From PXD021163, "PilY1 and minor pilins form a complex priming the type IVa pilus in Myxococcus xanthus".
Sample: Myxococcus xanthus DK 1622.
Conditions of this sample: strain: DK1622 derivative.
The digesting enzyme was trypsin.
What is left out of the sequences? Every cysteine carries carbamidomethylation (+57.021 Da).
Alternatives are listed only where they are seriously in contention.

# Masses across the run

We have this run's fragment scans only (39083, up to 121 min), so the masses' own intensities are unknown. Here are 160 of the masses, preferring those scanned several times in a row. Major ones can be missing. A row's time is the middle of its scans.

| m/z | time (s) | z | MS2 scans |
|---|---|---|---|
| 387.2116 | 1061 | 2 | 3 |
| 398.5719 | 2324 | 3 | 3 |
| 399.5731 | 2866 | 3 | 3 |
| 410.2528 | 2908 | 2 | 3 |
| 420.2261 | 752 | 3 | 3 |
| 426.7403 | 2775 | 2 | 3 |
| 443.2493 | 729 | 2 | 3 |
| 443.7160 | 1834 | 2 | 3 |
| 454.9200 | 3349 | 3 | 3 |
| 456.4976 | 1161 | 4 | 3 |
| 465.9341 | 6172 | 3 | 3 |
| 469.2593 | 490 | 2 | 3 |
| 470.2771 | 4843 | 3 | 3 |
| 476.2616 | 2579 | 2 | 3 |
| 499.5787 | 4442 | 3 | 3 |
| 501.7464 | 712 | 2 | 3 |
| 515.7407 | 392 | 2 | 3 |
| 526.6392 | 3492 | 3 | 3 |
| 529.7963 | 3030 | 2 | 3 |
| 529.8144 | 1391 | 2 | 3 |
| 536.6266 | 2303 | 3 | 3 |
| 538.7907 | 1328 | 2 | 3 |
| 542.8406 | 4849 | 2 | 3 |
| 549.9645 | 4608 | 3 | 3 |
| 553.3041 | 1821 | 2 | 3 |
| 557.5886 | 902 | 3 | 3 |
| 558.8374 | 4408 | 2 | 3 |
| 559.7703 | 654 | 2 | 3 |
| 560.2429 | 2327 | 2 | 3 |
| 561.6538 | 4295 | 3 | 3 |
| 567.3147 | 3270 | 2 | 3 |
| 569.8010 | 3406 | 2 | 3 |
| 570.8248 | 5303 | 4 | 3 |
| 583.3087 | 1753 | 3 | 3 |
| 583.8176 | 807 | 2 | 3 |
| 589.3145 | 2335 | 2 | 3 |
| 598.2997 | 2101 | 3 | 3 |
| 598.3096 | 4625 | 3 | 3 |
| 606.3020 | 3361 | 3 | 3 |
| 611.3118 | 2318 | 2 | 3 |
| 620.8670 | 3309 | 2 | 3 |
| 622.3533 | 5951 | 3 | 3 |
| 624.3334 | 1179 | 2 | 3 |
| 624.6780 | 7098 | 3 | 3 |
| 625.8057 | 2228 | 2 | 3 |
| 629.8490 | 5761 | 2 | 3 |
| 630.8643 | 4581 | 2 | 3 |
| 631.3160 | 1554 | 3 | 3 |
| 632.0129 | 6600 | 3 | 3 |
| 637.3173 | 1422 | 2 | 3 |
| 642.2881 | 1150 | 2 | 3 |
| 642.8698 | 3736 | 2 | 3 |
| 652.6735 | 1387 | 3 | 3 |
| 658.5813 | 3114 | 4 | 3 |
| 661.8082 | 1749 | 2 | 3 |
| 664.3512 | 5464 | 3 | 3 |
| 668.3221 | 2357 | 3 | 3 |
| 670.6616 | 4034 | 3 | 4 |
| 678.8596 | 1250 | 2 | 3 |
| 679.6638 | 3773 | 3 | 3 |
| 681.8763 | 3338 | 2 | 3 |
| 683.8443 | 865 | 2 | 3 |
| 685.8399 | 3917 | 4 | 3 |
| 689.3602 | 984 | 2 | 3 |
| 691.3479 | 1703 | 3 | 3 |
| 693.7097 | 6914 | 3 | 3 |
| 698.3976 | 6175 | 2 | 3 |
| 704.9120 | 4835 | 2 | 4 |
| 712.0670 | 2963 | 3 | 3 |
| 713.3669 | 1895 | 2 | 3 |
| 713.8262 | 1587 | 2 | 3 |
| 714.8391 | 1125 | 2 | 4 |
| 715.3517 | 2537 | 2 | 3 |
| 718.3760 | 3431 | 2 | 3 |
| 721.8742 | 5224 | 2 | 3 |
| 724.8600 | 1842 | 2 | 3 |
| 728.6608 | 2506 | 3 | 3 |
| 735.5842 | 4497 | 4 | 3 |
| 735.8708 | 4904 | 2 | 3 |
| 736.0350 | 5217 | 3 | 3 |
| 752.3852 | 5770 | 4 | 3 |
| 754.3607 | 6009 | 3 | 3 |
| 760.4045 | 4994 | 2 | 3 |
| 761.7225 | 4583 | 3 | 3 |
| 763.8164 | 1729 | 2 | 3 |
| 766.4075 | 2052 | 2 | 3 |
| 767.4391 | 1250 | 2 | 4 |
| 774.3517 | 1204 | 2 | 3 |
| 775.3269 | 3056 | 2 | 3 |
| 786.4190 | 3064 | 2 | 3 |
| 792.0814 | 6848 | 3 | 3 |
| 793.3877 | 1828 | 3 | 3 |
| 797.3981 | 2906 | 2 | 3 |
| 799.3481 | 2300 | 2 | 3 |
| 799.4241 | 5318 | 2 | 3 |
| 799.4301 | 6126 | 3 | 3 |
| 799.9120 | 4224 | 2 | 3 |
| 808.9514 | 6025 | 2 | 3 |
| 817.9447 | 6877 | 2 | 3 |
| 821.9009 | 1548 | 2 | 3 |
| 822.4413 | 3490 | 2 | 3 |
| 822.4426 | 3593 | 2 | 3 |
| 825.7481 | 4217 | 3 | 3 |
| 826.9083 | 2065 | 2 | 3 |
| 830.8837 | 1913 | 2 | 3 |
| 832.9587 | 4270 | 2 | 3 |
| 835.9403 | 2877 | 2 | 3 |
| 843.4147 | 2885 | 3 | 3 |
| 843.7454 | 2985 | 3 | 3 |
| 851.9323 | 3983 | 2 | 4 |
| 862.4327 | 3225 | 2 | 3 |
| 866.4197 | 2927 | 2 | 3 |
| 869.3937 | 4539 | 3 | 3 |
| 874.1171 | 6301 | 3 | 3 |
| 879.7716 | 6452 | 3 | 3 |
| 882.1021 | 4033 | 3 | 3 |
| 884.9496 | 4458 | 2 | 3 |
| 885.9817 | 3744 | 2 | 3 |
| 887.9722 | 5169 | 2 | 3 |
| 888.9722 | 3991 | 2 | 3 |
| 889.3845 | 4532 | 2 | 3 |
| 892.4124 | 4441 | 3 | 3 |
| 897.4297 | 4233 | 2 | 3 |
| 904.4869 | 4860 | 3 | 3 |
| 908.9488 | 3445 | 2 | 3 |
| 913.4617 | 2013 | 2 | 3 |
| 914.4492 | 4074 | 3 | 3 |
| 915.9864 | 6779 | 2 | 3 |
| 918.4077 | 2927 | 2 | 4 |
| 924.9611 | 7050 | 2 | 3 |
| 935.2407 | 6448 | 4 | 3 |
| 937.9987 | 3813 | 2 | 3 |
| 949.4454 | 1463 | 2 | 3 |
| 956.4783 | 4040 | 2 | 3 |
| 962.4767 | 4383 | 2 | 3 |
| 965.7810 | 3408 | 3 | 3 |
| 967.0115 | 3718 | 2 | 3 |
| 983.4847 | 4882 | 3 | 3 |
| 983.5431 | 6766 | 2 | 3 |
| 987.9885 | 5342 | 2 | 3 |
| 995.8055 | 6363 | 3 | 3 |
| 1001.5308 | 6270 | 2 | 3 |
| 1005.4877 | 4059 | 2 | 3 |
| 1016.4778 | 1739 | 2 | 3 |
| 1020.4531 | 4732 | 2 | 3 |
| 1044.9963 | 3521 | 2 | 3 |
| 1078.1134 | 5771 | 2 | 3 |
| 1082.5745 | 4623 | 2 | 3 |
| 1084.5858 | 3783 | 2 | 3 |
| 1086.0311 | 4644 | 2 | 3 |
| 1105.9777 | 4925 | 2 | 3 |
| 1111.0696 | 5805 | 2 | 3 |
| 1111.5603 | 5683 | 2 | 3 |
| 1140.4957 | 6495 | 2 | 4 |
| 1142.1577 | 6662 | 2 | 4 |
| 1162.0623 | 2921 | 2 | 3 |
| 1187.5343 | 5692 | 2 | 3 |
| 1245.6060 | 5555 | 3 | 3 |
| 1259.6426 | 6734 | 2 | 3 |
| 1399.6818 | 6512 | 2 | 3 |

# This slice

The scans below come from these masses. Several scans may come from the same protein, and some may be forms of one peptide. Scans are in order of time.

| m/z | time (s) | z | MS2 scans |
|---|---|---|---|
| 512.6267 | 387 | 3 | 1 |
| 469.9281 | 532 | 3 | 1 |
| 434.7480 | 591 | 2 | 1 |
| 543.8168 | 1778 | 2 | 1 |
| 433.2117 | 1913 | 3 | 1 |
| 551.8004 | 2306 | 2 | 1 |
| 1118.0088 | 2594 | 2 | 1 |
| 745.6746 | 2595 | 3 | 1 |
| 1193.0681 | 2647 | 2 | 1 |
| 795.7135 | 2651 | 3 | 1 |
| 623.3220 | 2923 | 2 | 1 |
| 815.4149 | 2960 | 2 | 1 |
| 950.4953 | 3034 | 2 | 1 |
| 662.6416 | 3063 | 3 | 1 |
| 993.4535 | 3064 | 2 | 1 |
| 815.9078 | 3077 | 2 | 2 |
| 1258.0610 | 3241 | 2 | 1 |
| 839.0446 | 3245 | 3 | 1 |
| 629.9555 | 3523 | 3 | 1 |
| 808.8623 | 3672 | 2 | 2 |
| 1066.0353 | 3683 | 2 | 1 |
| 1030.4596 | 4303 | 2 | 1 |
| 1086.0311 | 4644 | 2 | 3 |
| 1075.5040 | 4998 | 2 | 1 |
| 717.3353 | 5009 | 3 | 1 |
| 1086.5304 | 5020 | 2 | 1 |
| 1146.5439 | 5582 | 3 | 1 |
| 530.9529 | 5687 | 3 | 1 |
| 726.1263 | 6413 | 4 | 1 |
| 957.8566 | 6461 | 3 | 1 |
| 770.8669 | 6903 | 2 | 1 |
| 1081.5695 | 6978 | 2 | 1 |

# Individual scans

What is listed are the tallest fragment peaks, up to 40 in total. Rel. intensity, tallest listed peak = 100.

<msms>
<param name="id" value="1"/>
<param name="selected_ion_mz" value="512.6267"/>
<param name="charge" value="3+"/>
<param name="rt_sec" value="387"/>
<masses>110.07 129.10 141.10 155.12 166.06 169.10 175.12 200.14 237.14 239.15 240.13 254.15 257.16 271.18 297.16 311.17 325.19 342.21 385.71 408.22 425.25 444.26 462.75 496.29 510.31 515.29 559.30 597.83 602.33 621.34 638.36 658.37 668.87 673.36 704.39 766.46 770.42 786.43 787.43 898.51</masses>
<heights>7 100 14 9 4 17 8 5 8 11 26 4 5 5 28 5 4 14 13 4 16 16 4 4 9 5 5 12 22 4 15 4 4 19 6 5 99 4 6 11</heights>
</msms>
Peak identities: 141.10 is internal-AP-CO, 169.10 is internal-AP, 175.12 is y1, 200.14 is b2, 240.13 is internal-AAP, 254.15 is b3-NH3, 257.16 is internal-QK, 271.18 is b3, 297.16 is internal-PAQ, 311.17 is b7-NH3++, 325.19 is b4-NH3, 342.21 is b4, 385.71 is y8++, 425.25 is internal-PAQK, 444.26 is y4, 510.31 is b6, 515.29 is y5, 597.83 is y12++, 602.33 is y6, 621.34 is b7-NH3, 638.36 is b7, 668.87 is y14++, 673.36 is y7, 704.39 is y15++, 766.46 is b8, 770.42 is y8, 898.51 is y9
Proposed peptide: KAAAPAQKPASAPATR
Estimated probability: 99%
Protein: EfeO-type cupredoxin-like domain-containing protein (MXAN_3421, Q1D6V5)

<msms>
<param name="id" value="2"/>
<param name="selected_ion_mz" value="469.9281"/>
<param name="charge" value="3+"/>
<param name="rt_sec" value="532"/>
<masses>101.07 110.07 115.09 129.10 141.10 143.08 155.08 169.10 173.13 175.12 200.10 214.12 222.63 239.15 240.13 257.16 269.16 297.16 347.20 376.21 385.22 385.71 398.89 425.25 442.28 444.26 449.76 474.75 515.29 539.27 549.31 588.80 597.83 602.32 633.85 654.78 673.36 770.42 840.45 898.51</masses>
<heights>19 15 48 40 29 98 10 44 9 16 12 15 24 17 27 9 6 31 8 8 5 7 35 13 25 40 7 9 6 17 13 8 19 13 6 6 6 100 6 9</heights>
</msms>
Compared with scan 1, the neutral mass is about 128.10 Da lighter. Recurring here: that scan's y4, y5, y6, y7, y8, y8++, y9 and y12++. Moved by the same mass: that scan's b3 to 143.08 (b2 here), b4 to 214.12 (b3 here).
Peak identities: 101.07 is immonium Q, 115.09 is a2, 141.10 is internal-AP-CO, 143.08 is b2, 169.10 is internal-AP, 175.12 is y1, 200.10 is internal-AQ, 214.12 is b3, 222.63 is y4++, 240.13 is internal-AAP, 257.16 is internal-QK, 297.16 is internal-PAQ, 347.20 is y3, 385.71 is y8++, 398.89 is y12+++, 425.25 is internal-PAQK, 444.26 is y4, 449.76 is y9++, 515.29 is y5, 549.31 is y11++, 597.83 is y12++, 602.32 is y6, 673.36 is y7, 770.42 is y8, 898.51 is y9
Proposed peptide: AAAPAQKPASAPATR
Estimated probability: 99%
Protein: EfeO-type cupredoxin-like domain-containing protein (MXAN_3421, Q1D6V5)

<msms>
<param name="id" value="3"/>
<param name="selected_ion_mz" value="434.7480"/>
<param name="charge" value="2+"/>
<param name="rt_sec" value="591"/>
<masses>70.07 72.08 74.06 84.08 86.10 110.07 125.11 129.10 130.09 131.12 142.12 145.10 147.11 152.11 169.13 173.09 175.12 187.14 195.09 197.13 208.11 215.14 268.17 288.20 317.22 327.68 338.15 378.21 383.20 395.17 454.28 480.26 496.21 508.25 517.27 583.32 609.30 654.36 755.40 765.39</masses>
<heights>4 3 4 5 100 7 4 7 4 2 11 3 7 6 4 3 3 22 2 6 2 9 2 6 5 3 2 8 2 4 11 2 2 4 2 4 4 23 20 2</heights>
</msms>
Peak identities: 74.06 is immonium T, 84.08 is immonium K-NH3, 86.10 is immonium L/I, 110.07 is immonium H, 129.10 is y1-H2O, 130.09 is y1-NH3, 145.10 is internal-TA-CO, 147.11 is y1, 173.09 is internal-TA, 187.14 is a2, 195.09 is internal-HG, 197.13 is b2-H2O, 215.14 is b2, 268.17 is b3-H2O, 317.22 is y3, 327.68 is y6++, 338.15 is internal-AEH, 378.21 is y7++, 395.17 is internal-AEHG, 454.28 is y4, 583.32 is y5, 609.30 is b6, 654.36 is y6, 755.40 is y7
Proposed peptide: LTAEHGLK
Estimated probability: 99%
Protein: CENP-V/GFA domain-containing protein (MXAN_5524, Q1D106)

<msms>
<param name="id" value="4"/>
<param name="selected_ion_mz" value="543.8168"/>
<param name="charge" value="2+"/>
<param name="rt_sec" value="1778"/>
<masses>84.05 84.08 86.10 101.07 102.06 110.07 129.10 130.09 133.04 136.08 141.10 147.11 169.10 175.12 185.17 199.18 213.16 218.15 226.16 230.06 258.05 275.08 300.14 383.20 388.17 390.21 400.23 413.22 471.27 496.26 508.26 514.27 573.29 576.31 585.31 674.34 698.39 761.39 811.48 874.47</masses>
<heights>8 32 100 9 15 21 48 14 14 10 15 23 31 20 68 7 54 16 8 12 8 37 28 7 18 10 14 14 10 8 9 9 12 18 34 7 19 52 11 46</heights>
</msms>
Peak identities: 84.05 is immonium Q-NH3, 86.10 is immonium L/I, 101.07 is immonium Q, 175.12 is y1, 185.17 is a2, 213.16 is b2, 390.21 is y3, 471.27 is y4-H2O, 576.31 is y5, 761.39 is y7, 874.47 is y8
Proposed peptide: VLLGQSVSQR
Estimated probability: 99%
Protein: protein-secreting ATPase (gspE, Q1D9E1)
Apparently also in the isolation window: CNLINAPAGR, 2+, precursor 543.28. Ions: 275.08 is b2, 388.17 is b3, 400.23 is y4, 585.31 is y6, 698.39 is y7, 811.48 is y8

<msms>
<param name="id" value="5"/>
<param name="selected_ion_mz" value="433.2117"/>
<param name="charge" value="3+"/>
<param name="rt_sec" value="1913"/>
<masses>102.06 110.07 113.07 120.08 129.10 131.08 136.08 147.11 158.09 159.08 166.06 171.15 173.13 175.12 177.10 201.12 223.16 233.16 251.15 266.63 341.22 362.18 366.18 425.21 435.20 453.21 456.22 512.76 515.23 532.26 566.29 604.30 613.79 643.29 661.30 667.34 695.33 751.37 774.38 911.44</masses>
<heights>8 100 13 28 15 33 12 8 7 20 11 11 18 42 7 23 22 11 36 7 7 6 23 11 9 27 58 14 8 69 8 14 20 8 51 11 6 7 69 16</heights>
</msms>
Peak identities: 102.06 is immonium E, 110.07 is immonium H, 131.08 is a2, 158.09 is y1-NH3, 159.08 is b2, 175.12 is y1, 223.16 is internal-IH-CO, 251.15 is internal-IH, 266.63 is y4++, 366.18 is internal-DIH, 435.20 is y3, 453.21 is internal-SDIH, 456.22 is y7++, 512.76 is y8++, 515.23 is y4-NH3, 532.26 is y4, 613.79 is y10++, 643.29 is y5-H2O, 661.30 is y5, 774.38 is y6, 911.44 is y7
Proposed peptide: ASDIHIEPMER
Estimated probability: 99%
Protein: protein-secreting ATPase (gspE, Q1D9E1)

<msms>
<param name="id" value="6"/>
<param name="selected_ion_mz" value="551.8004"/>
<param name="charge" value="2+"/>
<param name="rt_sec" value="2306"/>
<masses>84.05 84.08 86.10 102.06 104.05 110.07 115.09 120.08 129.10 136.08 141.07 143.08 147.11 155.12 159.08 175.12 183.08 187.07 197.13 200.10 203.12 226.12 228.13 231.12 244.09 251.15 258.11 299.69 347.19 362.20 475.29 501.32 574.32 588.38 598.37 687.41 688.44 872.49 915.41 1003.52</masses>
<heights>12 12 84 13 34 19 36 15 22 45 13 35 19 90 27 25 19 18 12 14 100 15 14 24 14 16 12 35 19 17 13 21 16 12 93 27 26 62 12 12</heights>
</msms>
Peak identities: 84.05 is immonium E-H2O, 84.08 is immonium K-NH3, 86.10 is immonium L/I, 102.06 is immonium E, 104.05 is immonium M, 129.10 is y1-H2O, 147.11 is y1, 203.12 is a2, 231.12 is b2, 347.19 is y3, 574.32 is y5, 687.41 is y6, 872.49 is y8, 1003.52 is y9
Proposed peptide: VMGQLNIAEK
Estimated probability: 99%
Protein: protein-secreting ATPase (gspE, Q1D9E1)

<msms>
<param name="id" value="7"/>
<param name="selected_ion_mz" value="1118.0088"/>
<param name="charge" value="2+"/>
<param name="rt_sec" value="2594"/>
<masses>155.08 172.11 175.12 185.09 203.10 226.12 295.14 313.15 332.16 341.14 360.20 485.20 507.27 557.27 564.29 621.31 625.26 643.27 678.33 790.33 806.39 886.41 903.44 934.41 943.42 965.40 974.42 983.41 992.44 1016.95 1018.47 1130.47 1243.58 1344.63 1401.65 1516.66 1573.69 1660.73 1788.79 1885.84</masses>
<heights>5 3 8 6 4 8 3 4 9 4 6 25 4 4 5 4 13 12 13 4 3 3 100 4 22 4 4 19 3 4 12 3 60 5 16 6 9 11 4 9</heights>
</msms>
Peak identities: 155.08 is internal-PG, 175.12 is y1, 185.09 is b2-H2O, 203.10 is b2, 226.12 is internal-PQ, 313.15 is internal-PGAS, 332.16 is b3-H2O, 341.14 is internal-PQD, 360.20 is y3, 485.20 is internal-PGASGN(+0.98), 507.27 is y4, 557.27 is b6-H2O, 564.29 is y5, 621.31 is y6, 678.33 is y7, 806.39 is y8, 886.41 is y9-NH3, 903.44 is y9, 934.41 is y20-H2O++, 943.42 is y20++, 974.42 is b11-H2O, 992.44 is b11, 1016.95 is y21++, 1018.47 is y10, 1243.58 is y12, 1344.63 is y13, 1401.65 is y14, 1516.66 is y15, 1573.69 is y16, 1660.73 is y17, 1788.79 is y19, 1885.84 is y20
Proposed peptide: TTFPGASGN(+0.98)GTPQDPQGGGFGQR
Estimated probability: 99%
Protein: Uncharacterized protein (MXAN_2719, Q1D8T7)

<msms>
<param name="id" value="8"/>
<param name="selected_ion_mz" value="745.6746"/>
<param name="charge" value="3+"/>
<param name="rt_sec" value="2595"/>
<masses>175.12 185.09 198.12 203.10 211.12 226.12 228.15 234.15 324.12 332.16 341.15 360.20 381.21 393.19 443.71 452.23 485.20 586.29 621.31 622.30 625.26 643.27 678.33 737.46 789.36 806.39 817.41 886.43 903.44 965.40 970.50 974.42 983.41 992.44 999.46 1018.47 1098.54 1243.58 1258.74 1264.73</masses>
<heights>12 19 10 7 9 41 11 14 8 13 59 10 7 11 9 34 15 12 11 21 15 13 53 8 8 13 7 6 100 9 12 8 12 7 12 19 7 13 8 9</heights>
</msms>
The same neutral mass as scan 7, at another charge and at about the same time. Shared peaks include scan 7's y1, y3, y6, y7, y8, y9, y10 and y12.
Peak identities: 175.12 is y1, 185.09 is b2-H2O, 198.12 is internal-PQ-CO, 203.10 is b2, 226.12 is internal-PQ, 332.16 is b3-H2O, 341.15 is internal-PQD, 360.20 is y3, 443.71 is y9-NH3++, 452.23 is y9++, 485.20 is internal-PGASGN(+0.98), 621.31 is y6, 622.30 is y12++, 678.33 is y7, 789.36 is y8-NH3, 806.39 is y8, 886.43 is y9-NH3, 903.44 is y9, 974.42 is b11-H2O, 992.44 is b11, 1018.47 is y10, 1243.58 is y12
Proposed peptide: TTFPGASGN(+0.98)GTPQDPQGGGFGQR
Estimated probability: 90%
Protein: Uncharacterized protein (MXAN_2719, Q1D8T7)

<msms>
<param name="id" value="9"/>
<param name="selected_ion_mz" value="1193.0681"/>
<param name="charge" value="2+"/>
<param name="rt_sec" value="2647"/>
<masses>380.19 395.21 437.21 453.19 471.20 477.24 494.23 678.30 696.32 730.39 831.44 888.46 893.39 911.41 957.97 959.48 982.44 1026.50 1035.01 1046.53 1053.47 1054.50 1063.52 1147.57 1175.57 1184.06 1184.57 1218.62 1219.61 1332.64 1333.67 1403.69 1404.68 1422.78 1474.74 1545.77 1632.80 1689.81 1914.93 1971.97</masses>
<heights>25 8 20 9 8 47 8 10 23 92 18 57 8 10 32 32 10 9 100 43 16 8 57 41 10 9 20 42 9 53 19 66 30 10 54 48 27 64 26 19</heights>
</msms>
Peak identities: 380.19 is internal-PGPQ, 437.21 is internal-PGPQG, 453.19 is b6-H2O, 471.20 is b6, 477.24 is y4, 678.30 is b8-H2O, 696.32 is b8, 730.39 is y6, 831.44 is y7, 888.46 is y8, 893.39 is b11-H2O, 911.41 is b11, 957.97 is y20++, 959.48 is y9, 982.44 is b12, 1026.50 is y22-NH3++, 1035.01 is y22++, 1046.53 is y10, 1053.47 is b13, 1054.50 is y23-H2O++, 1063.52 is y23++, 1147.57 is y11, 1184.06 is precursor-H2O++, 1184.57 is precursor-NH3++, 1218.62 is y12, 1332.64 is y13, 1403.69 is y14, 1474.74 is y15, 1545.77 is y16, 1632.80 is y17, 1689.81 is y18, 1914.93 is y20, 1971.97 is y21
Proposed peptide: GMAGPGPQGSAAANATSAGTPRPPTY
Estimated probability: 99%
Protein: Uncharacterized protein (MXAN_2719, Q1D8T7)

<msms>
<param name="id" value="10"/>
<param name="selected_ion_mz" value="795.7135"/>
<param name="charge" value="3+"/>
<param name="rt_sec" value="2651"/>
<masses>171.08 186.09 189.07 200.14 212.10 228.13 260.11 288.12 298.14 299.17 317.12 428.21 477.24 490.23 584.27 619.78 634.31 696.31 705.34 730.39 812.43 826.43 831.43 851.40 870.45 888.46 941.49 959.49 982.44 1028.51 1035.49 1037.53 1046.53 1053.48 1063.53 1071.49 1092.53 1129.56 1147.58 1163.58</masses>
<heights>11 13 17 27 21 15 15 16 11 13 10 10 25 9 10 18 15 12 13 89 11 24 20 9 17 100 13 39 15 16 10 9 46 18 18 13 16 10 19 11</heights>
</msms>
Same neutral mass as scan 9, at another charge and at about the same time. Recurring here: that scan's y4, y6, y7, y8, y9, y10, y11 and y23++.
Peak identities: 186.09 is internal-QG, 189.07 is b2, 212.10 is internal-GPG, 260.11 is b3, 317.12 is b4, 477.24 is y4, 696.31 is b8, 730.39 is y6, 831.43 is y7, 870.45 is y8-H2O, 888.46 is y8, 941.49 is y9-H2O, 959.49 is y9, 982.44 is b12, 1028.51 is y10-H2O, 1046.53 is y10, 1053.48 is b13, 1063.53 is y23++, 1129.56 is y11-H2O, 1147.58 is y11
Proposed peptide: GMAGPGPQGSAAANATSAGTPRPPTY
Estimated probability: 99%
Protein: Uncharacterized protein (MXAN_2719, Q1D8T7)

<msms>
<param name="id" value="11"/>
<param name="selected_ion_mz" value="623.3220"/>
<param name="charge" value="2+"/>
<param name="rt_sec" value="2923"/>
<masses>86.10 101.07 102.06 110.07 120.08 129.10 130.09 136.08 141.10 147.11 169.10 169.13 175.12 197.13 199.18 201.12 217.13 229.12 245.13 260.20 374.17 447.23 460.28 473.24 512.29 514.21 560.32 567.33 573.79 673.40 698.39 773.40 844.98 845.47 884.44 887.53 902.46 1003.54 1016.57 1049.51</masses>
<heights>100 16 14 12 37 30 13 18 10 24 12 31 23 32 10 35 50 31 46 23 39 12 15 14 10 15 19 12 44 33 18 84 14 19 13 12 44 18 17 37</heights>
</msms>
Peak identities: 86.10 is immonium L/I, 102.06 is immonium E, 120.08 is immonium F, 129.10 is y1-H2O, 130.09 is y1-NH3, 147.11 is y1, 169.13 is a2, 197.13 is b2, 217.13 is internal-PF-CO, 245.13 is internal-PF, 260.20 is y2, 374.17 is internal-PFE, 460.28 is y4, 473.24 is b4, 514.21 is internal-PTDAE, 573.79 is y10++, 773.40 is y7, 884.44 is y8-H2O, 1049.51 is y9
Proposed peptide: VPFEPTDAELK
Estimated probability: 99%
Protein: protein-secreting ATPase (gspE, Q1D9E1)
Apparently also in the isolation window: VEETLLINTGR, 2+, precursor 622.85. Ions: 175.12 is y1, 229.12 is b2, 447.23 is y4, 560.32 is y5, 673.40 is y6, 887.53 is y8, 1016.57 is y9

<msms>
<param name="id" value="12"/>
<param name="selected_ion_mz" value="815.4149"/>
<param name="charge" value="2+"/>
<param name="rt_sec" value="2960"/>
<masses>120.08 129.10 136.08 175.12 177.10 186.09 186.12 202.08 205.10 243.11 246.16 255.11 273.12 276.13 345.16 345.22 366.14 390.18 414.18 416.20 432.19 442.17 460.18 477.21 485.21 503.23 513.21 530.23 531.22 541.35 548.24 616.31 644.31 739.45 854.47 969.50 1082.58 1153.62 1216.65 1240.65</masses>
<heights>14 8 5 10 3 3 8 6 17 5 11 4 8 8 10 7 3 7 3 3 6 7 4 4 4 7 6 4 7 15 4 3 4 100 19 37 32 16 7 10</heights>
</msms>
Peak identities: 120.08 is immonium F, 175.12 is y1, 177.10 is a2, 186.09 is internal-AN, 202.08 is internal-NS, 205.10 is b2, 243.11 is internal-GAN, 246.16 is y2, 255.11 is internal-ANS-H2O, 273.12 is internal-ANS, 276.13 is b3, 345.22 is y3, 390.18 is b4, 460.18 is b5-NH3, 477.21 is b5, 531.22 is b6-NH3, 541.35 is y5, 548.24 is b6, 644.31 is b7-NH3, 739.45 is y7, 854.47 is y8, 969.50 is y9, 1082.58 is y10, 1153.62 is y11, 1240.65 is y12
Proposed peptide: FGANSAIDDPTPVVAR
Estimated probability: 99%
Protein: Type IV major pilin protein PilA (pilA, Q59589)

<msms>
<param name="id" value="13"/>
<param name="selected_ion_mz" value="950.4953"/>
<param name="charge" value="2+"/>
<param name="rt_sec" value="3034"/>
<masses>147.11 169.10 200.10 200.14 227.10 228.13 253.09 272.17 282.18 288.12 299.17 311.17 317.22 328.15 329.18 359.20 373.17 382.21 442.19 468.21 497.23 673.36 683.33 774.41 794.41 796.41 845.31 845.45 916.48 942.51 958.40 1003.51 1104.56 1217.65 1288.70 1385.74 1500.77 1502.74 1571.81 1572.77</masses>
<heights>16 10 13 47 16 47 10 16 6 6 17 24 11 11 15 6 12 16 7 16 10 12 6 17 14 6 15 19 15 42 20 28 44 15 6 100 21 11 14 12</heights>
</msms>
Peak identities: 169.10 is internal-PA, 200.14 is a2, 228.13 is b2, 272.17 is y2, 282.18 is internal-PAL, 288.12 is internal-TAD, 311.17 is b3-H2O, 329.18 is b3, 359.20 is y3, 382.21 is b4-H2O, 497.23 is b5-H2O, 673.36 is y7, 683.33 is b7, 774.41 is y8, 796.41 is b8, 845.45 is y9, 916.48 is y10, 1003.51 is y11, 1104.56 is y12, 1217.65 is y13, 1288.70 is y14, 1385.74 is y15, 1500.77 is y16, 1571.81 is y17
Proposed peptide: NLTADPALTSAATGGTVSPR
Estimated probability: 99%
Protein: protein-secreting ATPase (gspE, Q1D9E1)

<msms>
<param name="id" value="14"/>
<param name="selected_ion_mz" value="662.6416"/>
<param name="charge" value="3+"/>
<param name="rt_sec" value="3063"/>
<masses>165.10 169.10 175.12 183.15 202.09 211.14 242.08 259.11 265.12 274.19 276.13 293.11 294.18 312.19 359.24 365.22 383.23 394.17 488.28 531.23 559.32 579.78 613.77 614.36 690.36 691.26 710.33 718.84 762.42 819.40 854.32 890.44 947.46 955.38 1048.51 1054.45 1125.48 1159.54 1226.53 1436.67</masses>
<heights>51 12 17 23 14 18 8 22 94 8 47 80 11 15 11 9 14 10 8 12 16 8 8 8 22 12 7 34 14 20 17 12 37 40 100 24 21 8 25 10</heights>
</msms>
Peak identities: 169.10 is internal-AP, 183.15 is internal-PL-CO, 211.14 is internal-PL, 265.12 is a2, 293.11 is b2, 294.18 is internal-PLT-H2O, 312.19 is internal-PLT, 383.23 is internal-APLT, 394.17 is y3, 531.23 is y4, 613.77 is y10++, 691.26 is y5, 718.84 is y12++, 854.32 is y6, 955.38 is y7, 1054.45 is y8, 1125.48 is y9, 1226.53 is y10, 1436.67 is y12
Proposed peptide: YEVSAPLTAVTYCHCSK
Estimated probability: 99%
Protein: CENP-V/GFA domain-containing protein (MXAN_5524, Q1D106)

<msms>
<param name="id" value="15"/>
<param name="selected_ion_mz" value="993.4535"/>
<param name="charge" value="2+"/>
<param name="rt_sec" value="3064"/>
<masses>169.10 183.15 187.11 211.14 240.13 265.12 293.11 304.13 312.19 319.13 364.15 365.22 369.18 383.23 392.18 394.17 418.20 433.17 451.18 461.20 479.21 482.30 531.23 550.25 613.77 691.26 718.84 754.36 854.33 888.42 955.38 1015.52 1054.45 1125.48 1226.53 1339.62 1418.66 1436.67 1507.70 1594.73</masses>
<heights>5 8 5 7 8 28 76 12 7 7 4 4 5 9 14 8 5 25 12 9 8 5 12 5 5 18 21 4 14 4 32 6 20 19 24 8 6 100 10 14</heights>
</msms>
The same neutral mass as scan 14, in a different charge state and at about the same time. The peaks in common include scan 14's y6, y7, y8, y9, y10, y10++, y12 and y12++.
Peak identities: 169.10 is internal-AP, 183.15 is internal-PL-CO, 187.11 is internal-VS, 211.14 is internal-PL, 265.12 is a2, 293.11 is b2, 312.19 is internal-PLT, 383.23 is internal-APLT, 392.18 is b3, 394.17 is y3, 461.20 is b4-H2O, 479.21 is b4, 482.30 is internal-PLTAV, 531.23 is y4, 550.25 is b5, 613.77 is y10++, 691.26 is y5, 718.84 is y12++, 754.36 is y13++, 854.33 is y6, 955.38 is y7, 1054.45 is y8, 1125.48 is y9, 1226.53 is y10, 1339.62 is y11, 1418.66 is y12-H2O, 1436.67 is y12, 1507.70 is y13, 1594.73 is y14
Proposed peptide: YEVSAPLTAVTYCHCSK
Estimated probability: 90%
Protein: CENP-V/GFA domain-containing protein (MXAN_5524, Q1D106)

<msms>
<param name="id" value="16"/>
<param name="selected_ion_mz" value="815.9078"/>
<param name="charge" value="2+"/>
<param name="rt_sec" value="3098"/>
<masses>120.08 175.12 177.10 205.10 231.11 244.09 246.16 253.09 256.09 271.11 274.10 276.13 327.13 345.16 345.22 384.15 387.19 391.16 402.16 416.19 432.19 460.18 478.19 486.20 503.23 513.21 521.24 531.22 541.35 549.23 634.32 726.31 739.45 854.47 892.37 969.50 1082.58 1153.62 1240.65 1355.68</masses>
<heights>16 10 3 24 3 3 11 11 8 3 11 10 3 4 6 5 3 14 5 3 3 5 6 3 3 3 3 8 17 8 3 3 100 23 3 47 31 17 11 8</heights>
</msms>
Compared with scan 12, this peptide measures about 0.99 Da heavier. Recurring here: that scan's y3, y5, y7, y8, y9, y10, y11 and y12. Moved by the same mass: scan 12's b4 to 391.16, b5 to 478.19, b6 to 549.23.
Peak identities: 120.08 is immonium F, 175.12 is y1, 177.10 is a2, 205.10 is b2, 244.09 is internal-GAN(+0.98), 246.16 is y2, 256.09 is internal-AN(+0.98)S-H2O, 274.10 is internal-AN(+0.98)S, 276.13 is b3, 345.22 is y3, 387.19 is internal-N(+0.98)SAI, 391.16 is b4, 460.18 is b5-H2O, 478.19 is b5, 521.24 is a6, 531.22 is b6-H2O, 541.35 is y5, 549.23 is b6, 739.45 is y7, 854.47 is y8, 892.37 is b9, 969.50 is y9, 1082.58 is y10, 1153.62 is y11, 1240.65 is y12, 1355.68 is y13
Proposed peptide: FGAN(+0.98)SAIDDPTPVVAR
Estimated probability: 99%
Protein: Type IV major pilin protein PilA (pilA, Q59589)

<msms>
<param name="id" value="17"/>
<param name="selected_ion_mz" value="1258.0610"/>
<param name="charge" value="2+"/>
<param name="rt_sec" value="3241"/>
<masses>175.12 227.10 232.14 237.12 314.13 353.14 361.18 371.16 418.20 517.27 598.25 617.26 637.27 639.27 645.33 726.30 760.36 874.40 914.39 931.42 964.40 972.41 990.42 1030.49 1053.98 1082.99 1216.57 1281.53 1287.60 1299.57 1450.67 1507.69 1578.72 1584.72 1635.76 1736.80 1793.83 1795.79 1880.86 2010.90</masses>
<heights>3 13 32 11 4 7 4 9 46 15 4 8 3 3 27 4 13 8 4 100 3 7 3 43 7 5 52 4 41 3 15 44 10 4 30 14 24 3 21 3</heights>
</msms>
Peak identities: 175.12 is y1, 227.10 is internal-PE, 232.14 is y2, 237.12 is a2, 314.13 is internal-PES, 361.18 is y3, 371.16 is internal-SGPE, 418.20 is y4, 517.27 is y5, 617.26 is b6-H2O, 645.33 is y6, 760.36 is y7, 874.40 is y8, 914.39 is y9-NH3, 931.42 is y9, 990.42 is b11-H2O, 1030.49 is y10, 1053.98 is y21++, 1216.57 is y11, 1281.53 is b14-H2O, 1287.60 is y12, 1450.67 is y13, 1507.69 is y14, 1578.72 is y15, 1635.76 is y16, 1736.80 is y17, 1793.83 is y18, 1880.86 is y19
Proposed peptide: TYSGPESGTGAGYAWVGNDQVGEGR
Estimated probability: 99%
Protein: Polyketide cyclase (MXAN_6187, Q1CZ55)

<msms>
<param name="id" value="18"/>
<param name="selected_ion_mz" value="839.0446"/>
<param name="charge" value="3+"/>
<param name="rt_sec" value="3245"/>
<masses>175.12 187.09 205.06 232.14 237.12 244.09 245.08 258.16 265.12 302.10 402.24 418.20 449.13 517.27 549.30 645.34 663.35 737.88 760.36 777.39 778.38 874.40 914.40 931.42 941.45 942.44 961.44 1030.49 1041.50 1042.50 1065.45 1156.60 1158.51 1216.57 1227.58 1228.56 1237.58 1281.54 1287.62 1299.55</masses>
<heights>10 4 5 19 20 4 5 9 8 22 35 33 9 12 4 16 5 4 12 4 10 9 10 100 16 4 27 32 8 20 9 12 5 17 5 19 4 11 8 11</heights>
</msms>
The same neutral mass as scan 17, in a different charge state and at about the same time. The peaks in common include that scan's y4, y5, y7, y8, y9, y10, y11 and y12.
Peak identities: 175.12 is y1, 232.14 is y2, 237.12 is a2, 244.09 is internal-DQ, 265.12 is b2, 418.20 is y4, 517.27 is y5, 760.36 is y7, 874.40 is y8, 914.40 is y9-NH3, 931.42 is y9, 1030.49 is y10, 1065.45 is b12, 1216.57 is y11, 1281.54 is b14-H2O, 1287.62 is y12, 1299.55 is b14
Proposed peptide: TYSGPESGTGAGYAWVGNDQVGEGR
Estimated probability: 99%
Protein: Polyketide cyclase (MXAN_6187, Q1CZ55)

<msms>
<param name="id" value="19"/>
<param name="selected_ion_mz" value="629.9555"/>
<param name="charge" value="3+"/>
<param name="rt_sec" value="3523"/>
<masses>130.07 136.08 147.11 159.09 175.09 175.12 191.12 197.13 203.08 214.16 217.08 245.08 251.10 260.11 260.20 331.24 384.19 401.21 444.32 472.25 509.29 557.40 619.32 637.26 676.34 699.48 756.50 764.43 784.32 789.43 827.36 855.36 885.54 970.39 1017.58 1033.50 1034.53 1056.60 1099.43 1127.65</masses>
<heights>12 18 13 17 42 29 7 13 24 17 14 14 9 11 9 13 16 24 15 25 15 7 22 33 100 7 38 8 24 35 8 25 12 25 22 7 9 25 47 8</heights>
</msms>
Peak identities: 136.08 is immonium Y, 175.12 is y1, 217.08 is internal-N(+0.98)E-CO, 245.08 is internal-N(+0.98)E, 251.10 is internal-YS, 384.19 is y3-NH3, 401.21 is y3, 472.25 is y4, 619.32 is y5, 637.26 is b5, 676.34 is y6, 784.32 is b6, 789.43 is y7, 827.36 is a7, 855.36 is b7, 970.39 is b8, 1033.50 is y9, 1099.43 is b9
Proposed peptide: DRYSDFAN(+0.98)EIGFAPER
Estimated probability: 99%
Protein: Type IV major pilin protein PilA (pilA, Q59589)

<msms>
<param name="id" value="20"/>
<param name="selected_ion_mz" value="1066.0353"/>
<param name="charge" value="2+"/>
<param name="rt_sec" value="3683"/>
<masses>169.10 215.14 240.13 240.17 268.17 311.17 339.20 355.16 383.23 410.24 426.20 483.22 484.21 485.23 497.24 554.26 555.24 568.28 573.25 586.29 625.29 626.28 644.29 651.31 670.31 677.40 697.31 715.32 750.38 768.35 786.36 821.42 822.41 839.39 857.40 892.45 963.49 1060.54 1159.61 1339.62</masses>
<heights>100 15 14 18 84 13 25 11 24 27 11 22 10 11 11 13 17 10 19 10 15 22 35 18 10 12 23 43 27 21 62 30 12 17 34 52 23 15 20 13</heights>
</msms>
Peak identities: 215.14 is y2, 240.13 is internal-AAP, 268.17 is y3-H2O, 311.17 is internal-AAAP, 339.20 is internal-APAV, 355.16 is internal-PAGE, 383.23 is y4, 410.24 is internal-PAVAA, 483.22 is internal-PAGEGA, 484.21 is b5-H2O, 555.24 is b6-H2O, 573.25 is b6, 626.28 is b7-H2O, 644.29 is b7, 697.31 is b8-H2O, 715.32 is b8, 768.35 is b9-H2O, 786.36 is b9, 839.39 is b10-H2O, 857.40 is b10, 1159.61 is y14-H2O, 1339.62 is b16
Proposed peptide: AETEAAAAAAPAGEGAPAVAAPAVP
Estimated probability: 90%
Protein: Polyketide cyclase (MXAN_6187, Q1CZ55)

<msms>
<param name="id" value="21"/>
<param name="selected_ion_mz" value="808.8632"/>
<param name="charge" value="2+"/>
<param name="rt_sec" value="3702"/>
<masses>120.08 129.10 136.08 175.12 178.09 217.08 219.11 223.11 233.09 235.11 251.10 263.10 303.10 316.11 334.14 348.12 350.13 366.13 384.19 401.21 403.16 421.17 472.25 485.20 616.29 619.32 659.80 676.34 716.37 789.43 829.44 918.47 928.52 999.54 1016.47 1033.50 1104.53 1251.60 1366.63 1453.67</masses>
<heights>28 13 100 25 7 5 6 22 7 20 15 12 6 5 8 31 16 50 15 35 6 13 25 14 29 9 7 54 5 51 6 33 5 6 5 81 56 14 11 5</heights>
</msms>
Relative to scan 19, the neutral mass is about 271.13 Da lighter. Recurring here: scan 19's y1, y3, y4, y5, y6, y7 and y9. Shifted by that mass: scan 19's b5 to 366.13 (b3 here).
Peak identities: 120.08 is immonium F, 136.08 is immonium Y, 175.12 is y1, 219.11 is internal-FA, 223.11 is a2, 233.09 is b2-H2O, 235.11 is internal-DF-CO, 251.10 is b2, 263.10 is internal-DF, 316.11 is internal-AN(+0.98)E, 334.14 is internal-DFA, 348.12 is b3-H2O, 350.13 is internal-SDF, 366.13 is b3, 384.19 is y3-NH3, 401.21 is y3, 421.17 is internal-SDFA, 472.25 is y4, 619.32 is y5, 676.34 is y6, 789.43 is y7, 918.47 is y8, 1016.47 is y9-NH3, 1033.50 is y9, 1104.53 is y10, 1251.60 is y11, 1366.63 is y12, 1453.67 is y13
Proposed peptide: YSDFAN(+0.98)EIGFAPER
Estimated probability: 99%
Protein: Type IV major pilin protein PilA (pilA, Q59589)

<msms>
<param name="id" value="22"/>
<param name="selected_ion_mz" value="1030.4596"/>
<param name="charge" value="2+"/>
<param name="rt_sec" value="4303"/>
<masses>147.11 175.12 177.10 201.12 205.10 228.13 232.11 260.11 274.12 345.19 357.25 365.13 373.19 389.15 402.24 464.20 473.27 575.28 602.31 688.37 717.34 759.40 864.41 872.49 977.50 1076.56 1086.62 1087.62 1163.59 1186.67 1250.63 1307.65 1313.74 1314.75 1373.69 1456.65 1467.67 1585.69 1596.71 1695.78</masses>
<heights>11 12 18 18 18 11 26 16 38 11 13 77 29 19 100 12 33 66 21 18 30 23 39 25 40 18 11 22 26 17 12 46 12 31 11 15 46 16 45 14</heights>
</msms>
Peak identities: 147.11 is y1, 177.10 is a2, 201.12 is y2-NH3, 205.10 is b2, 232.11 is internal-CV-CO, 260.11 is internal-CV, 365.13 is b3, 389.15 is internal-CVE, 402.24 is y4, 464.20 is b4, 473.27 is y5, 602.31 is y6, 717.34 is y7, 864.41 is y8, 977.50 is y9, 1076.56 is y10, 1163.59 is y11, 1250.63 is y12, 1307.65 is y13, 1467.67 is y14, 1596.71 is y15, 1695.78 is y16
Proposed peptide: GFCVECGSSVLFDEAPSAK
Estimated probability: 99%
Protein: CENP-V/GFA domain-containing protein (MXAN_5524, Q1D106)
Apparently also in the isolation window: SLAEPGQGTATSCDPSSFESQQATCNTDSNLLAIPESSR, 4+, precursor 1029.21. Ions: 175.12 is y1, 575.28 is y5, 688.37 is y6, 759.40 is y7, 872.49 is y8

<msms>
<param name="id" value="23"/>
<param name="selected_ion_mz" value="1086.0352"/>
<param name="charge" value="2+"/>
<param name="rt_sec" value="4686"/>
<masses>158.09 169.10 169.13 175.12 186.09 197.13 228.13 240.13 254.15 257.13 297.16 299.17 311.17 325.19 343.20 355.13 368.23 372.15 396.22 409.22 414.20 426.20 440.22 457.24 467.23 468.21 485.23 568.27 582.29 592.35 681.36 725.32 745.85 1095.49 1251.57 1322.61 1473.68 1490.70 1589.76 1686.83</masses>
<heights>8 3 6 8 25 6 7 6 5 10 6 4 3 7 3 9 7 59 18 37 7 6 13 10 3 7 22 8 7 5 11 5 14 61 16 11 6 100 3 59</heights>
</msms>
Peak identities: 158.09 is a2, 169.10 is internal-PA, 169.13 is internal-PV-CO, 175.12 is y1, 186.09 is b2, 197.13 is internal-PV, 228.13 is internal-AGV, 240.13 is internal-PAA, 254.15 is internal-GVP, 257.13 is b3, 297.16 is internal-PAAG, 299.17 is internal-AAGV, 325.19 is internal-AGVP, 355.13 is b4-NH3, 372.15 is b4, 396.22 is internal-PAAGV, 409.22 is y3, 457.24 is a5, 467.23 is b5-H2O, 468.21 is b5-NH3, 485.23 is b5, 582.29 is b6, 681.36 is b7, 725.32 is y6, 745.85 is y14++, 1095.49 is y9, 1251.57 is y11, 1322.61 is y12, 1473.68 is y14-NH3, 1490.70 is y14, 1589.76 is y15, 1686.83 is y16
Proposed peptide: NAADLPVPAAGVPCISNDSFR
Estimated probability: 99%
Protein: Type IV major pilin protein PilA (pilA, Q59589)

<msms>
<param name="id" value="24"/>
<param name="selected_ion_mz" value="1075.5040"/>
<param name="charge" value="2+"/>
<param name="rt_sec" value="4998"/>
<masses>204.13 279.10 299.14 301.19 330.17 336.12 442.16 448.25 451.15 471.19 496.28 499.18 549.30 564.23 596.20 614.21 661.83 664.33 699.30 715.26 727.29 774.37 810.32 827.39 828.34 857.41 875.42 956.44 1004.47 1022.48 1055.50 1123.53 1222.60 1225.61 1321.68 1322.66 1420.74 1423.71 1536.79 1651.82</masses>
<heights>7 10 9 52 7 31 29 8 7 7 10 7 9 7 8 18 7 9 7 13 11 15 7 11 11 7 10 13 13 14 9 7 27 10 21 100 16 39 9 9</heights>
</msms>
Peak identities: 204.13 is y2, 279.10 is internal-DY, 301.19 is y3, 330.17 is internal-DIT, 336.12 is b3, 442.16 is internal-DYY, 448.25 is y4, 471.19 is a4, 496.28 is internal-PGLVE, 499.18 is b4, 549.30 is y5, 596.20 is b5-H2O, 614.21 is b5, 661.83 is y12++, 664.33 is y6, 699.30 is a6, 727.29 is b6, 810.32 is b7-H2O, 827.39 is y7, 828.34 is b7, 956.44 is y8, 1055.50 is y9, 1225.61 is y11, 1322.66 is y12, 1423.71 is y13, 1536.79 is y14, 1651.82 is y15
Proposed peptide: GDYYDITPGLVEYDTFPGK
Estimated probability: 99%
Protein: CENP-V/GFA domain-containing protein (MXAN_5524, Q1D106)

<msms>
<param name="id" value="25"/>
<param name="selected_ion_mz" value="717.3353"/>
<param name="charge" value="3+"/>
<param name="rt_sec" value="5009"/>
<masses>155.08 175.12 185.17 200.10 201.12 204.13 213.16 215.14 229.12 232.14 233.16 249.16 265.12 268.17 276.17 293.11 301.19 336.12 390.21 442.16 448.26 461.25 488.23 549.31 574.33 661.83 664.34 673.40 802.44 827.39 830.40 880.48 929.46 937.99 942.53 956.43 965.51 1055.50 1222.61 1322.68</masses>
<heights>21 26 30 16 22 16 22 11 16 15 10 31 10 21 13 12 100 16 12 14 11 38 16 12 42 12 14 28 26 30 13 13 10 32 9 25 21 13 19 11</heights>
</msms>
Same neutral mass as scan 24, in a different charge state and at about the same time. The peaks in common include scan 24's y4, y5, y6, y7, y8, y9, y12 and y12++.
Peak identities: 204.13 is y2, 268.17 is internal-PGL, 301.19 is y3, 336.12 is b3, 442.16 is internal-DYY, 448.26 is y4, 549.31 is y5, 661.83 is y12++, 664.34 is y6, 827.39 is y7, 956.43 is y8, 1055.50 is y9, 1322.68 is y12
Proposed peptide: GDYYDITPGLVEYDTFPGK
Estimated probability: 99%
Protein: CENP-V/GFA domain-containing protein (MXAN_5524, Q1D106)

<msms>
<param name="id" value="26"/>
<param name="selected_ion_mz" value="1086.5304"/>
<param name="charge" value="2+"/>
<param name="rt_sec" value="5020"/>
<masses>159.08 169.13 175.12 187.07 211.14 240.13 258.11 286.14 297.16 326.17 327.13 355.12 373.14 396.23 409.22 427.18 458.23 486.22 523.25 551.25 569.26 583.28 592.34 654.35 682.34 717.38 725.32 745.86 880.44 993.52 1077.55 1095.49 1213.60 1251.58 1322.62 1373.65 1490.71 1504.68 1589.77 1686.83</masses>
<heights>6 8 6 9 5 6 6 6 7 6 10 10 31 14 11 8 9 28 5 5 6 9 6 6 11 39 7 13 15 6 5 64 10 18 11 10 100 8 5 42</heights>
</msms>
Compared with scan 23, the neutral mass is about 0.99 Da heavier. The peaks in common include scan 23's y6, y9, y11, y12, y14, y14++, y15 and y16. Shifted by that mass: scan 23's b2 to 187.07, b3 to 258.11, b4 to 373.14, b5 to 486.22, b6 to 583.28.
Peak identities: 159.08 is a2, 175.12 is y1, 187.07 is b2, 211.14 is internal-LP, 240.13 is internal-PAA, 258.11 is b3, 297.16 is internal-PAAG, 326.17 is internal-DLP, 355.12 is b4-H2O, 373.14 is b4, 396.23 is internal-PAAGV, 409.22 is y3, 486.22 is b5, 583.28 is b6, 654.35 is a7, 682.34 is b7, 725.32 is y6, 745.86 is y14++, 1077.55 is b12, 1095.49 is y9, 1251.58 is y11, 1322.62 is y12, 1490.71 is y14, 1589.77 is y15, 1686.83 is y16
Proposed peptide: N(+0.98)AADLPVPAAGVPCISNDSFR
Estimated probability: 90%
Protein: Type IV major pilin protein PilA (pilA, Q59589)

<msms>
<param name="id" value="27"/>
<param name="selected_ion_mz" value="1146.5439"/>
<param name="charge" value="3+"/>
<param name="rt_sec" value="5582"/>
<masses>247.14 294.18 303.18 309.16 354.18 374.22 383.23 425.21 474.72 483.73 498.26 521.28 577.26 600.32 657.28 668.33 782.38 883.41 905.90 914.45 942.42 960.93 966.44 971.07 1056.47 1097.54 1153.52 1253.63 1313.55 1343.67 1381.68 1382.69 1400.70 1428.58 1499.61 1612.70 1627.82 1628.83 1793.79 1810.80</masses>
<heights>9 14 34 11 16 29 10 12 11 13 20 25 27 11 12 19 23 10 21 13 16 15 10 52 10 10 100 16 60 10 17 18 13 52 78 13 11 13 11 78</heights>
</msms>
Peak identities: 247.14 is b2, 303.18 is y3, 354.18 is internal-PQGA, 374.22 is y4, 383.23 is internal-PTIA, 425.21 is internal-PQGAA, 498.26 is internal-PTIAD, 521.28 is y5, 577.26 is y10++, 600.32 is b6, 657.28 is y11++, 905.90 is y16++, 914.45 is b9, 942.42 is y8, 960.93 is y17-H2O++, 1056.47 is y9, 1153.52 is y10, 1313.55 is y11, 1343.67 is b13, 1382.69 is b14-H2O, 1400.70 is b14, 1428.58 is y12, 1499.61 is y13, 1612.70 is y14, 1627.82 is b16, 1628.83 is b16 13C, 1793.79 is y16-NH3, 1810.80 is y16
Proposed peptide: FVPQGAAGWNTTLGVQPTIADCPNCNFFAGAR
Estimated probability: 99%
Protein: Type IV major pilin protein PilA (pilA, Q59589)

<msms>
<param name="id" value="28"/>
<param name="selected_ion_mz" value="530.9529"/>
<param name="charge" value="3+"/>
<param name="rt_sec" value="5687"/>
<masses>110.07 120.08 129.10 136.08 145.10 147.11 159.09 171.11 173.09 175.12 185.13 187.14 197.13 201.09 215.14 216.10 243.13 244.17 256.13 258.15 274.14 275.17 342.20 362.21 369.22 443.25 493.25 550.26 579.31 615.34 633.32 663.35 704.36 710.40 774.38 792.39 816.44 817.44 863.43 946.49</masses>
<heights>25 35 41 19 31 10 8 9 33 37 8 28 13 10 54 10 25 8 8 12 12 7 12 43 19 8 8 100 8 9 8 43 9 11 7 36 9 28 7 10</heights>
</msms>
Peak identities: 129.10 is y1-H2O, 145.10 is a2, 147.11 is y1, 171.11 is internal-IG, 173.09 is b2, 185.13 is internal-LA, 187.14 is internal-TL-CO, 197.13 is internal-TL-H2O, 201.09 is internal-AE, 215.14 is internal-TL, 216.10 is internal-SQ, 243.13 is internal-EI, 256.13 is b3-H2O, 258.15 is y2-NH3, 274.14 is b3, 275.17 is y2, 342.20 is internal-LLD, 362.21 is y3, 369.22 is b4-H2O, 443.25 is internal-TLLD, 493.25 is y4, 550.26 is y5, 615.34 is b6, 663.35 is y6, 710.40 is b7-H2O, 774.38 is y7-H2O, 792.39 is y7, 863.43 is y8
Proposed peptide: TATLLDLAEIGMSQK
Estimated probability: 99%
Protein: protein-secreting ATPase (gspE, Q1D9E1)

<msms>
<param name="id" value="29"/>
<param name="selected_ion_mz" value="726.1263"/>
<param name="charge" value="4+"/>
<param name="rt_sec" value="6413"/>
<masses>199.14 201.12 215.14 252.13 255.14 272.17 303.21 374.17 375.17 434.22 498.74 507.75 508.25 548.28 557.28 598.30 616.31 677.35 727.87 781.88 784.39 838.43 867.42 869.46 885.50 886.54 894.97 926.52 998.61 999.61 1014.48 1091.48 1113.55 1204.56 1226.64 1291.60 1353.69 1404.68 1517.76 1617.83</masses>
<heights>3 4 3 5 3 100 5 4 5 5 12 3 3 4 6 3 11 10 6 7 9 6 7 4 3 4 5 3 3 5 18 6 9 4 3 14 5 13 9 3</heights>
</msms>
Peak identities: 201.12 is internal-LS, 255.14 is y2-NH3, 272.17 is y2, 434.22 is b9-H2O++, 498.74 is b10-H2O++, 507.75 is b10++, 508.25 is b10++ 13C, 548.28 is b11-H2O++, 557.28 is b11++, 598.30 is b6-H2O, 616.31 is b6, 781.88 is y13++, 784.39 is b8, 838.43 is y14++, 894.97 is y15++, 1014.48 is b10, 1113.55 is b11, 1226.64 is b12
Proposed peptide: RVSEGSPATEVILSLSTYYSAFRDPR
Estimated probability: 90%
Protein: Thioredoxin domain protein (MXAN_5197, Q1D1X3)

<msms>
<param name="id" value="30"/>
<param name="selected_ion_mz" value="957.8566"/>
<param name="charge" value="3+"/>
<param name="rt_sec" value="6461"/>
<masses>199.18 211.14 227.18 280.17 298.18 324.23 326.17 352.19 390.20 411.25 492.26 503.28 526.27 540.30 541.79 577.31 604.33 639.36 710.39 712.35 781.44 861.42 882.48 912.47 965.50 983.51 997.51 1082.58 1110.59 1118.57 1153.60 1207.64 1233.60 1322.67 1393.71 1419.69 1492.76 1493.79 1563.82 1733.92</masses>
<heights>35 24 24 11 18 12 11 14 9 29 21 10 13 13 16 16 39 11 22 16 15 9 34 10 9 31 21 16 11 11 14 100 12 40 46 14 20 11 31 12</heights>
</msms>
Peak identities: 199.18 is a2, 211.14 is internal-LP, 227.18 is b2, 280.17 is internal-PLS-H2O, 298.18 is internal-PLS, 324.23 is b3, 326.17 is internal-DPL, 411.25 is y3, 526.27 is y4, 540.30 is internal-PLSLE, 604.33 is y11++, 639.36 is y5, 710.39 is y6, 781.44 is y7, 882.48 is y8, 997.51 is y9, 1110.59 is y10, 1207.64 is y11, 1322.67 is y12, 1393.71 is y13, 1492.76 is y14, 1563.82 is y15, 1733.92 is y17
Proposed peptide: ILPLSLEGDTVAVAVADPLDTAALDHVR
Estimated probability: 99%
Protein: protein-secreting ATPase (gspE, Q1D9E1)

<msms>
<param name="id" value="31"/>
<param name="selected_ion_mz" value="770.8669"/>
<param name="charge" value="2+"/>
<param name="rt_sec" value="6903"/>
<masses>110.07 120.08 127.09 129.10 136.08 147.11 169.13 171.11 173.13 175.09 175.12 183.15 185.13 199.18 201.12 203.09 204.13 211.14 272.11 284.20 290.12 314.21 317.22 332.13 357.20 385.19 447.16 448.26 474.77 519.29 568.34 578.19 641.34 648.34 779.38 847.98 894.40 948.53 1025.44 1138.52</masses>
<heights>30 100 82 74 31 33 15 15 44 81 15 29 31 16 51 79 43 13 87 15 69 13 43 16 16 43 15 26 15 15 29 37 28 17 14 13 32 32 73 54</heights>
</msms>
Peak identities: 129.10 is y1-H2O, 147.11 is y1, 171.11 is internal-IG, 173.13 is internal-SL-CO, 175.09 is a2, 201.12 is internal-SL, 203.09 is b2, 204.13 is y2, 272.11 is b3-H2O, 290.12 is b3, 314.21 is internal-SLL, 317.22 is y3, 332.13 is internal-MEA, 385.19 is b4-H2O, 447.16 is internal-DMEA, 448.26 is y4, 519.29 is y5, 648.34 is y6, 779.38 is y7, 894.40 is y8, 1025.44 is y9, 1138.52 is y10
Proposed peptide: AMSLLMDMEAMIGK
Estimated probability: 99%
Protein: Polyketide cyclase (MXAN_6187, Q1CZ55)

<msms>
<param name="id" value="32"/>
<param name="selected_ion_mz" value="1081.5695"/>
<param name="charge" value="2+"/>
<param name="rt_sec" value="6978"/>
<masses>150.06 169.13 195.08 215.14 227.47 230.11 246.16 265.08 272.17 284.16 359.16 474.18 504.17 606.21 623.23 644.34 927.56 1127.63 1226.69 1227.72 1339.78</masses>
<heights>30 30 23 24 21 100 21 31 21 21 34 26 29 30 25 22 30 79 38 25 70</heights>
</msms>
Peak identities: 150.06 is y1, 215.14 is internal-TI, 230.11 is internal-TQ, 265.08 is y2, 359.16 is internal-TQE, 474.18 is internal-TQED, 504.17 is y4-H2O, 606.21 is y5-NH3, 623.23 is y5, 927.56 is b9, 1127.63 is b11, 1226.69 is b12, 1339.78 is b13
Proposed peptide: KIALGETTIAEVLSITQEDM
Estimated probability: 90%
Protein: protein-secreting ATPase (gspE, Q1D9E1)

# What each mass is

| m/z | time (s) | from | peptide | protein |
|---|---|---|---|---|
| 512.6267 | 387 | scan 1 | KAAAPAQKPASAPATR | EfeO-type cupredoxin-like domain-containing protein (Q1D6V5) |
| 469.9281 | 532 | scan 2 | AAAPAQKPASAPATR | EfeO-type cupredoxin-like domain-containing protein (Q1D6V5) |
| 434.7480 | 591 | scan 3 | LTAEHGLK | CENP-V/GFA domain-containing protein (Q1D106) |
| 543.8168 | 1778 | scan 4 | VLLGQSVSQR | gspE |
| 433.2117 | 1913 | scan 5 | ASDIHIEPMER | gspE |
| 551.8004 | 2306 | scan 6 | VMGQLNIAEK | gspE |
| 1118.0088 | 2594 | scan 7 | TTFPGASGN(+0.98)GTPQDPQGGGFGQR | Uncharacterized protein (Q1D8T7) |
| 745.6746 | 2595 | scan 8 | TTFPGASGN(+0.98)GTPQDPQGGGFGQR | Uncharacterized protein (Q1D8T7) |
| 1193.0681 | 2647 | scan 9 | GMAGPGPQGSAAANATSAGTPRPPTY | Uncharacterized protein (Q1D8T7) |
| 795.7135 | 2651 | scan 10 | GMAGPGPQGSAAANATSAGTPRPPTY | Uncharacterized protein (Q1D8T7) |
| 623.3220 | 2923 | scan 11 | VPFEPTDAELK | gspE |
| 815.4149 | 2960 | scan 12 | FGANSAIDDPTPVVAR | pilA |
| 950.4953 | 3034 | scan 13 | NLTADPALTSAATGGTVSPR | gspE |
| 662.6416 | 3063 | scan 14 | YEVSAPLTAVTYCHCSK | CENP-V/GFA domain-containing protein (Q1D106) |
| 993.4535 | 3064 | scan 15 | YEVSAPLTAVTYCHCSK | CENP-V/GFA domain-containing protein (Q1D106) |
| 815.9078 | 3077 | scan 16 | FGAN(+0.98)SAIDDPTPVVAR | pilA |
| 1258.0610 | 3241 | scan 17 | TYSGPESGTGAGYAWVGNDQVGEGR | Polyketide cyclase (Q1CZ55) |
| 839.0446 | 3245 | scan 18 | TYSGPESGTGAGYAWVGNDQVGEGR | Polyketide cyclase (Q1CZ55) |
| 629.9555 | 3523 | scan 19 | DRYSDFAN(+0.98)EIGFAPER | pilA |
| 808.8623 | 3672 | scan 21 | YSDFAN(+0.98)EIGFAPER | pilA |
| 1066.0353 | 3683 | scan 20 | AETEAAAAAAPAGEGAPAVAAPAVP | Polyketide cyclase (Q1CZ55) |
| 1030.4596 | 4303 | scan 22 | GFCVECGSSVLFDEAPSAK | CENP-V/GFA domain-containing protein (Q1D106) |
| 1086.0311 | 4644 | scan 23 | NAADLPVPAAGVPCISNDSFR | pilA |
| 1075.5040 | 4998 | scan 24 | GDYYDITPGLVEYDTFPGK | CENP-V/GFA domain-containing protein (Q1D106) |
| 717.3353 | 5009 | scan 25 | GDYYDITPGLVEYDTFPGK | CENP-V/GFA domain-containing protein (Q1D106) |
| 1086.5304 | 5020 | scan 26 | N(+0.98)AADLPVPAAGVPCISNDSFR | pilA |
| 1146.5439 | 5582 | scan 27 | FVPQGAAGWNTTLGVQPTIADCPNCNFFAGAR | pilA |
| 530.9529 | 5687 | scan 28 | TATLLDLAEIGMSQK | gspE |
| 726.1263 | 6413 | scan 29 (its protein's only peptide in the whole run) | RVSEGSPATEVILSLSTYYSAFRDPR | Thioredoxin domain protein (Q1D1X3) (rests on one peptide) |
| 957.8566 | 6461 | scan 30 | ILPLSLEGDTVAVAVADPLDTAALDHVR | gspE |
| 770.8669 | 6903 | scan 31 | AMSLLMDMEAMIGK | Polyketide cyclase (Q1CZ55) |
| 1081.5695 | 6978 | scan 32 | KIALGETTIAEVLSITQEDM | gspE |

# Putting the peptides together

- Scans 1 and 2: 2 peptides of EfeO-type cupredoxin-like domain-containing protein (MXAN_3421, Q1D6V5). These scans cover residues 53-68 of its 157 residues.
- Scans 3, 14, 15, 22, 24 and 25: 4 peptides of CENP-V/GFA domain-containing protein (MXAN_5524, Q1D106). These scans cover residues 15-31, 52-59, 70-88 and 114-132 of its 132 residues.
- Scans 4, 5, 6, 11, 13, 28, 30 and 32: 8 peptides of protein-secreting ATPase (gspE, Q1D9E1). These scans cover residues 2-21, 124-161, 233-243, 275-284, 324-338, 496-506 and 586-605 of its 605 residues.
- Scans 7, 8, 9 and 10: 2 peptides of Uncharacterized protein (MXAN_2719, Q1D8T7). These scans cover residues 2-24 and 119-144 of its 144 residues.
- Scans 12, 16, 19, 21, 23, 26 and 27: 5 peptides of Type IV major pilin protein PilA (pilA, Q59589). These scans cover residues 67-82 and 101-169 of its 220 residues.
- Scans 17, 18, 20 and 31: 3 peptides of Polyketide cyclase (MXAN_6187, Q1CZ55). These scans cover residues 68-92, 147-160 and 195-219 of its 219 residues.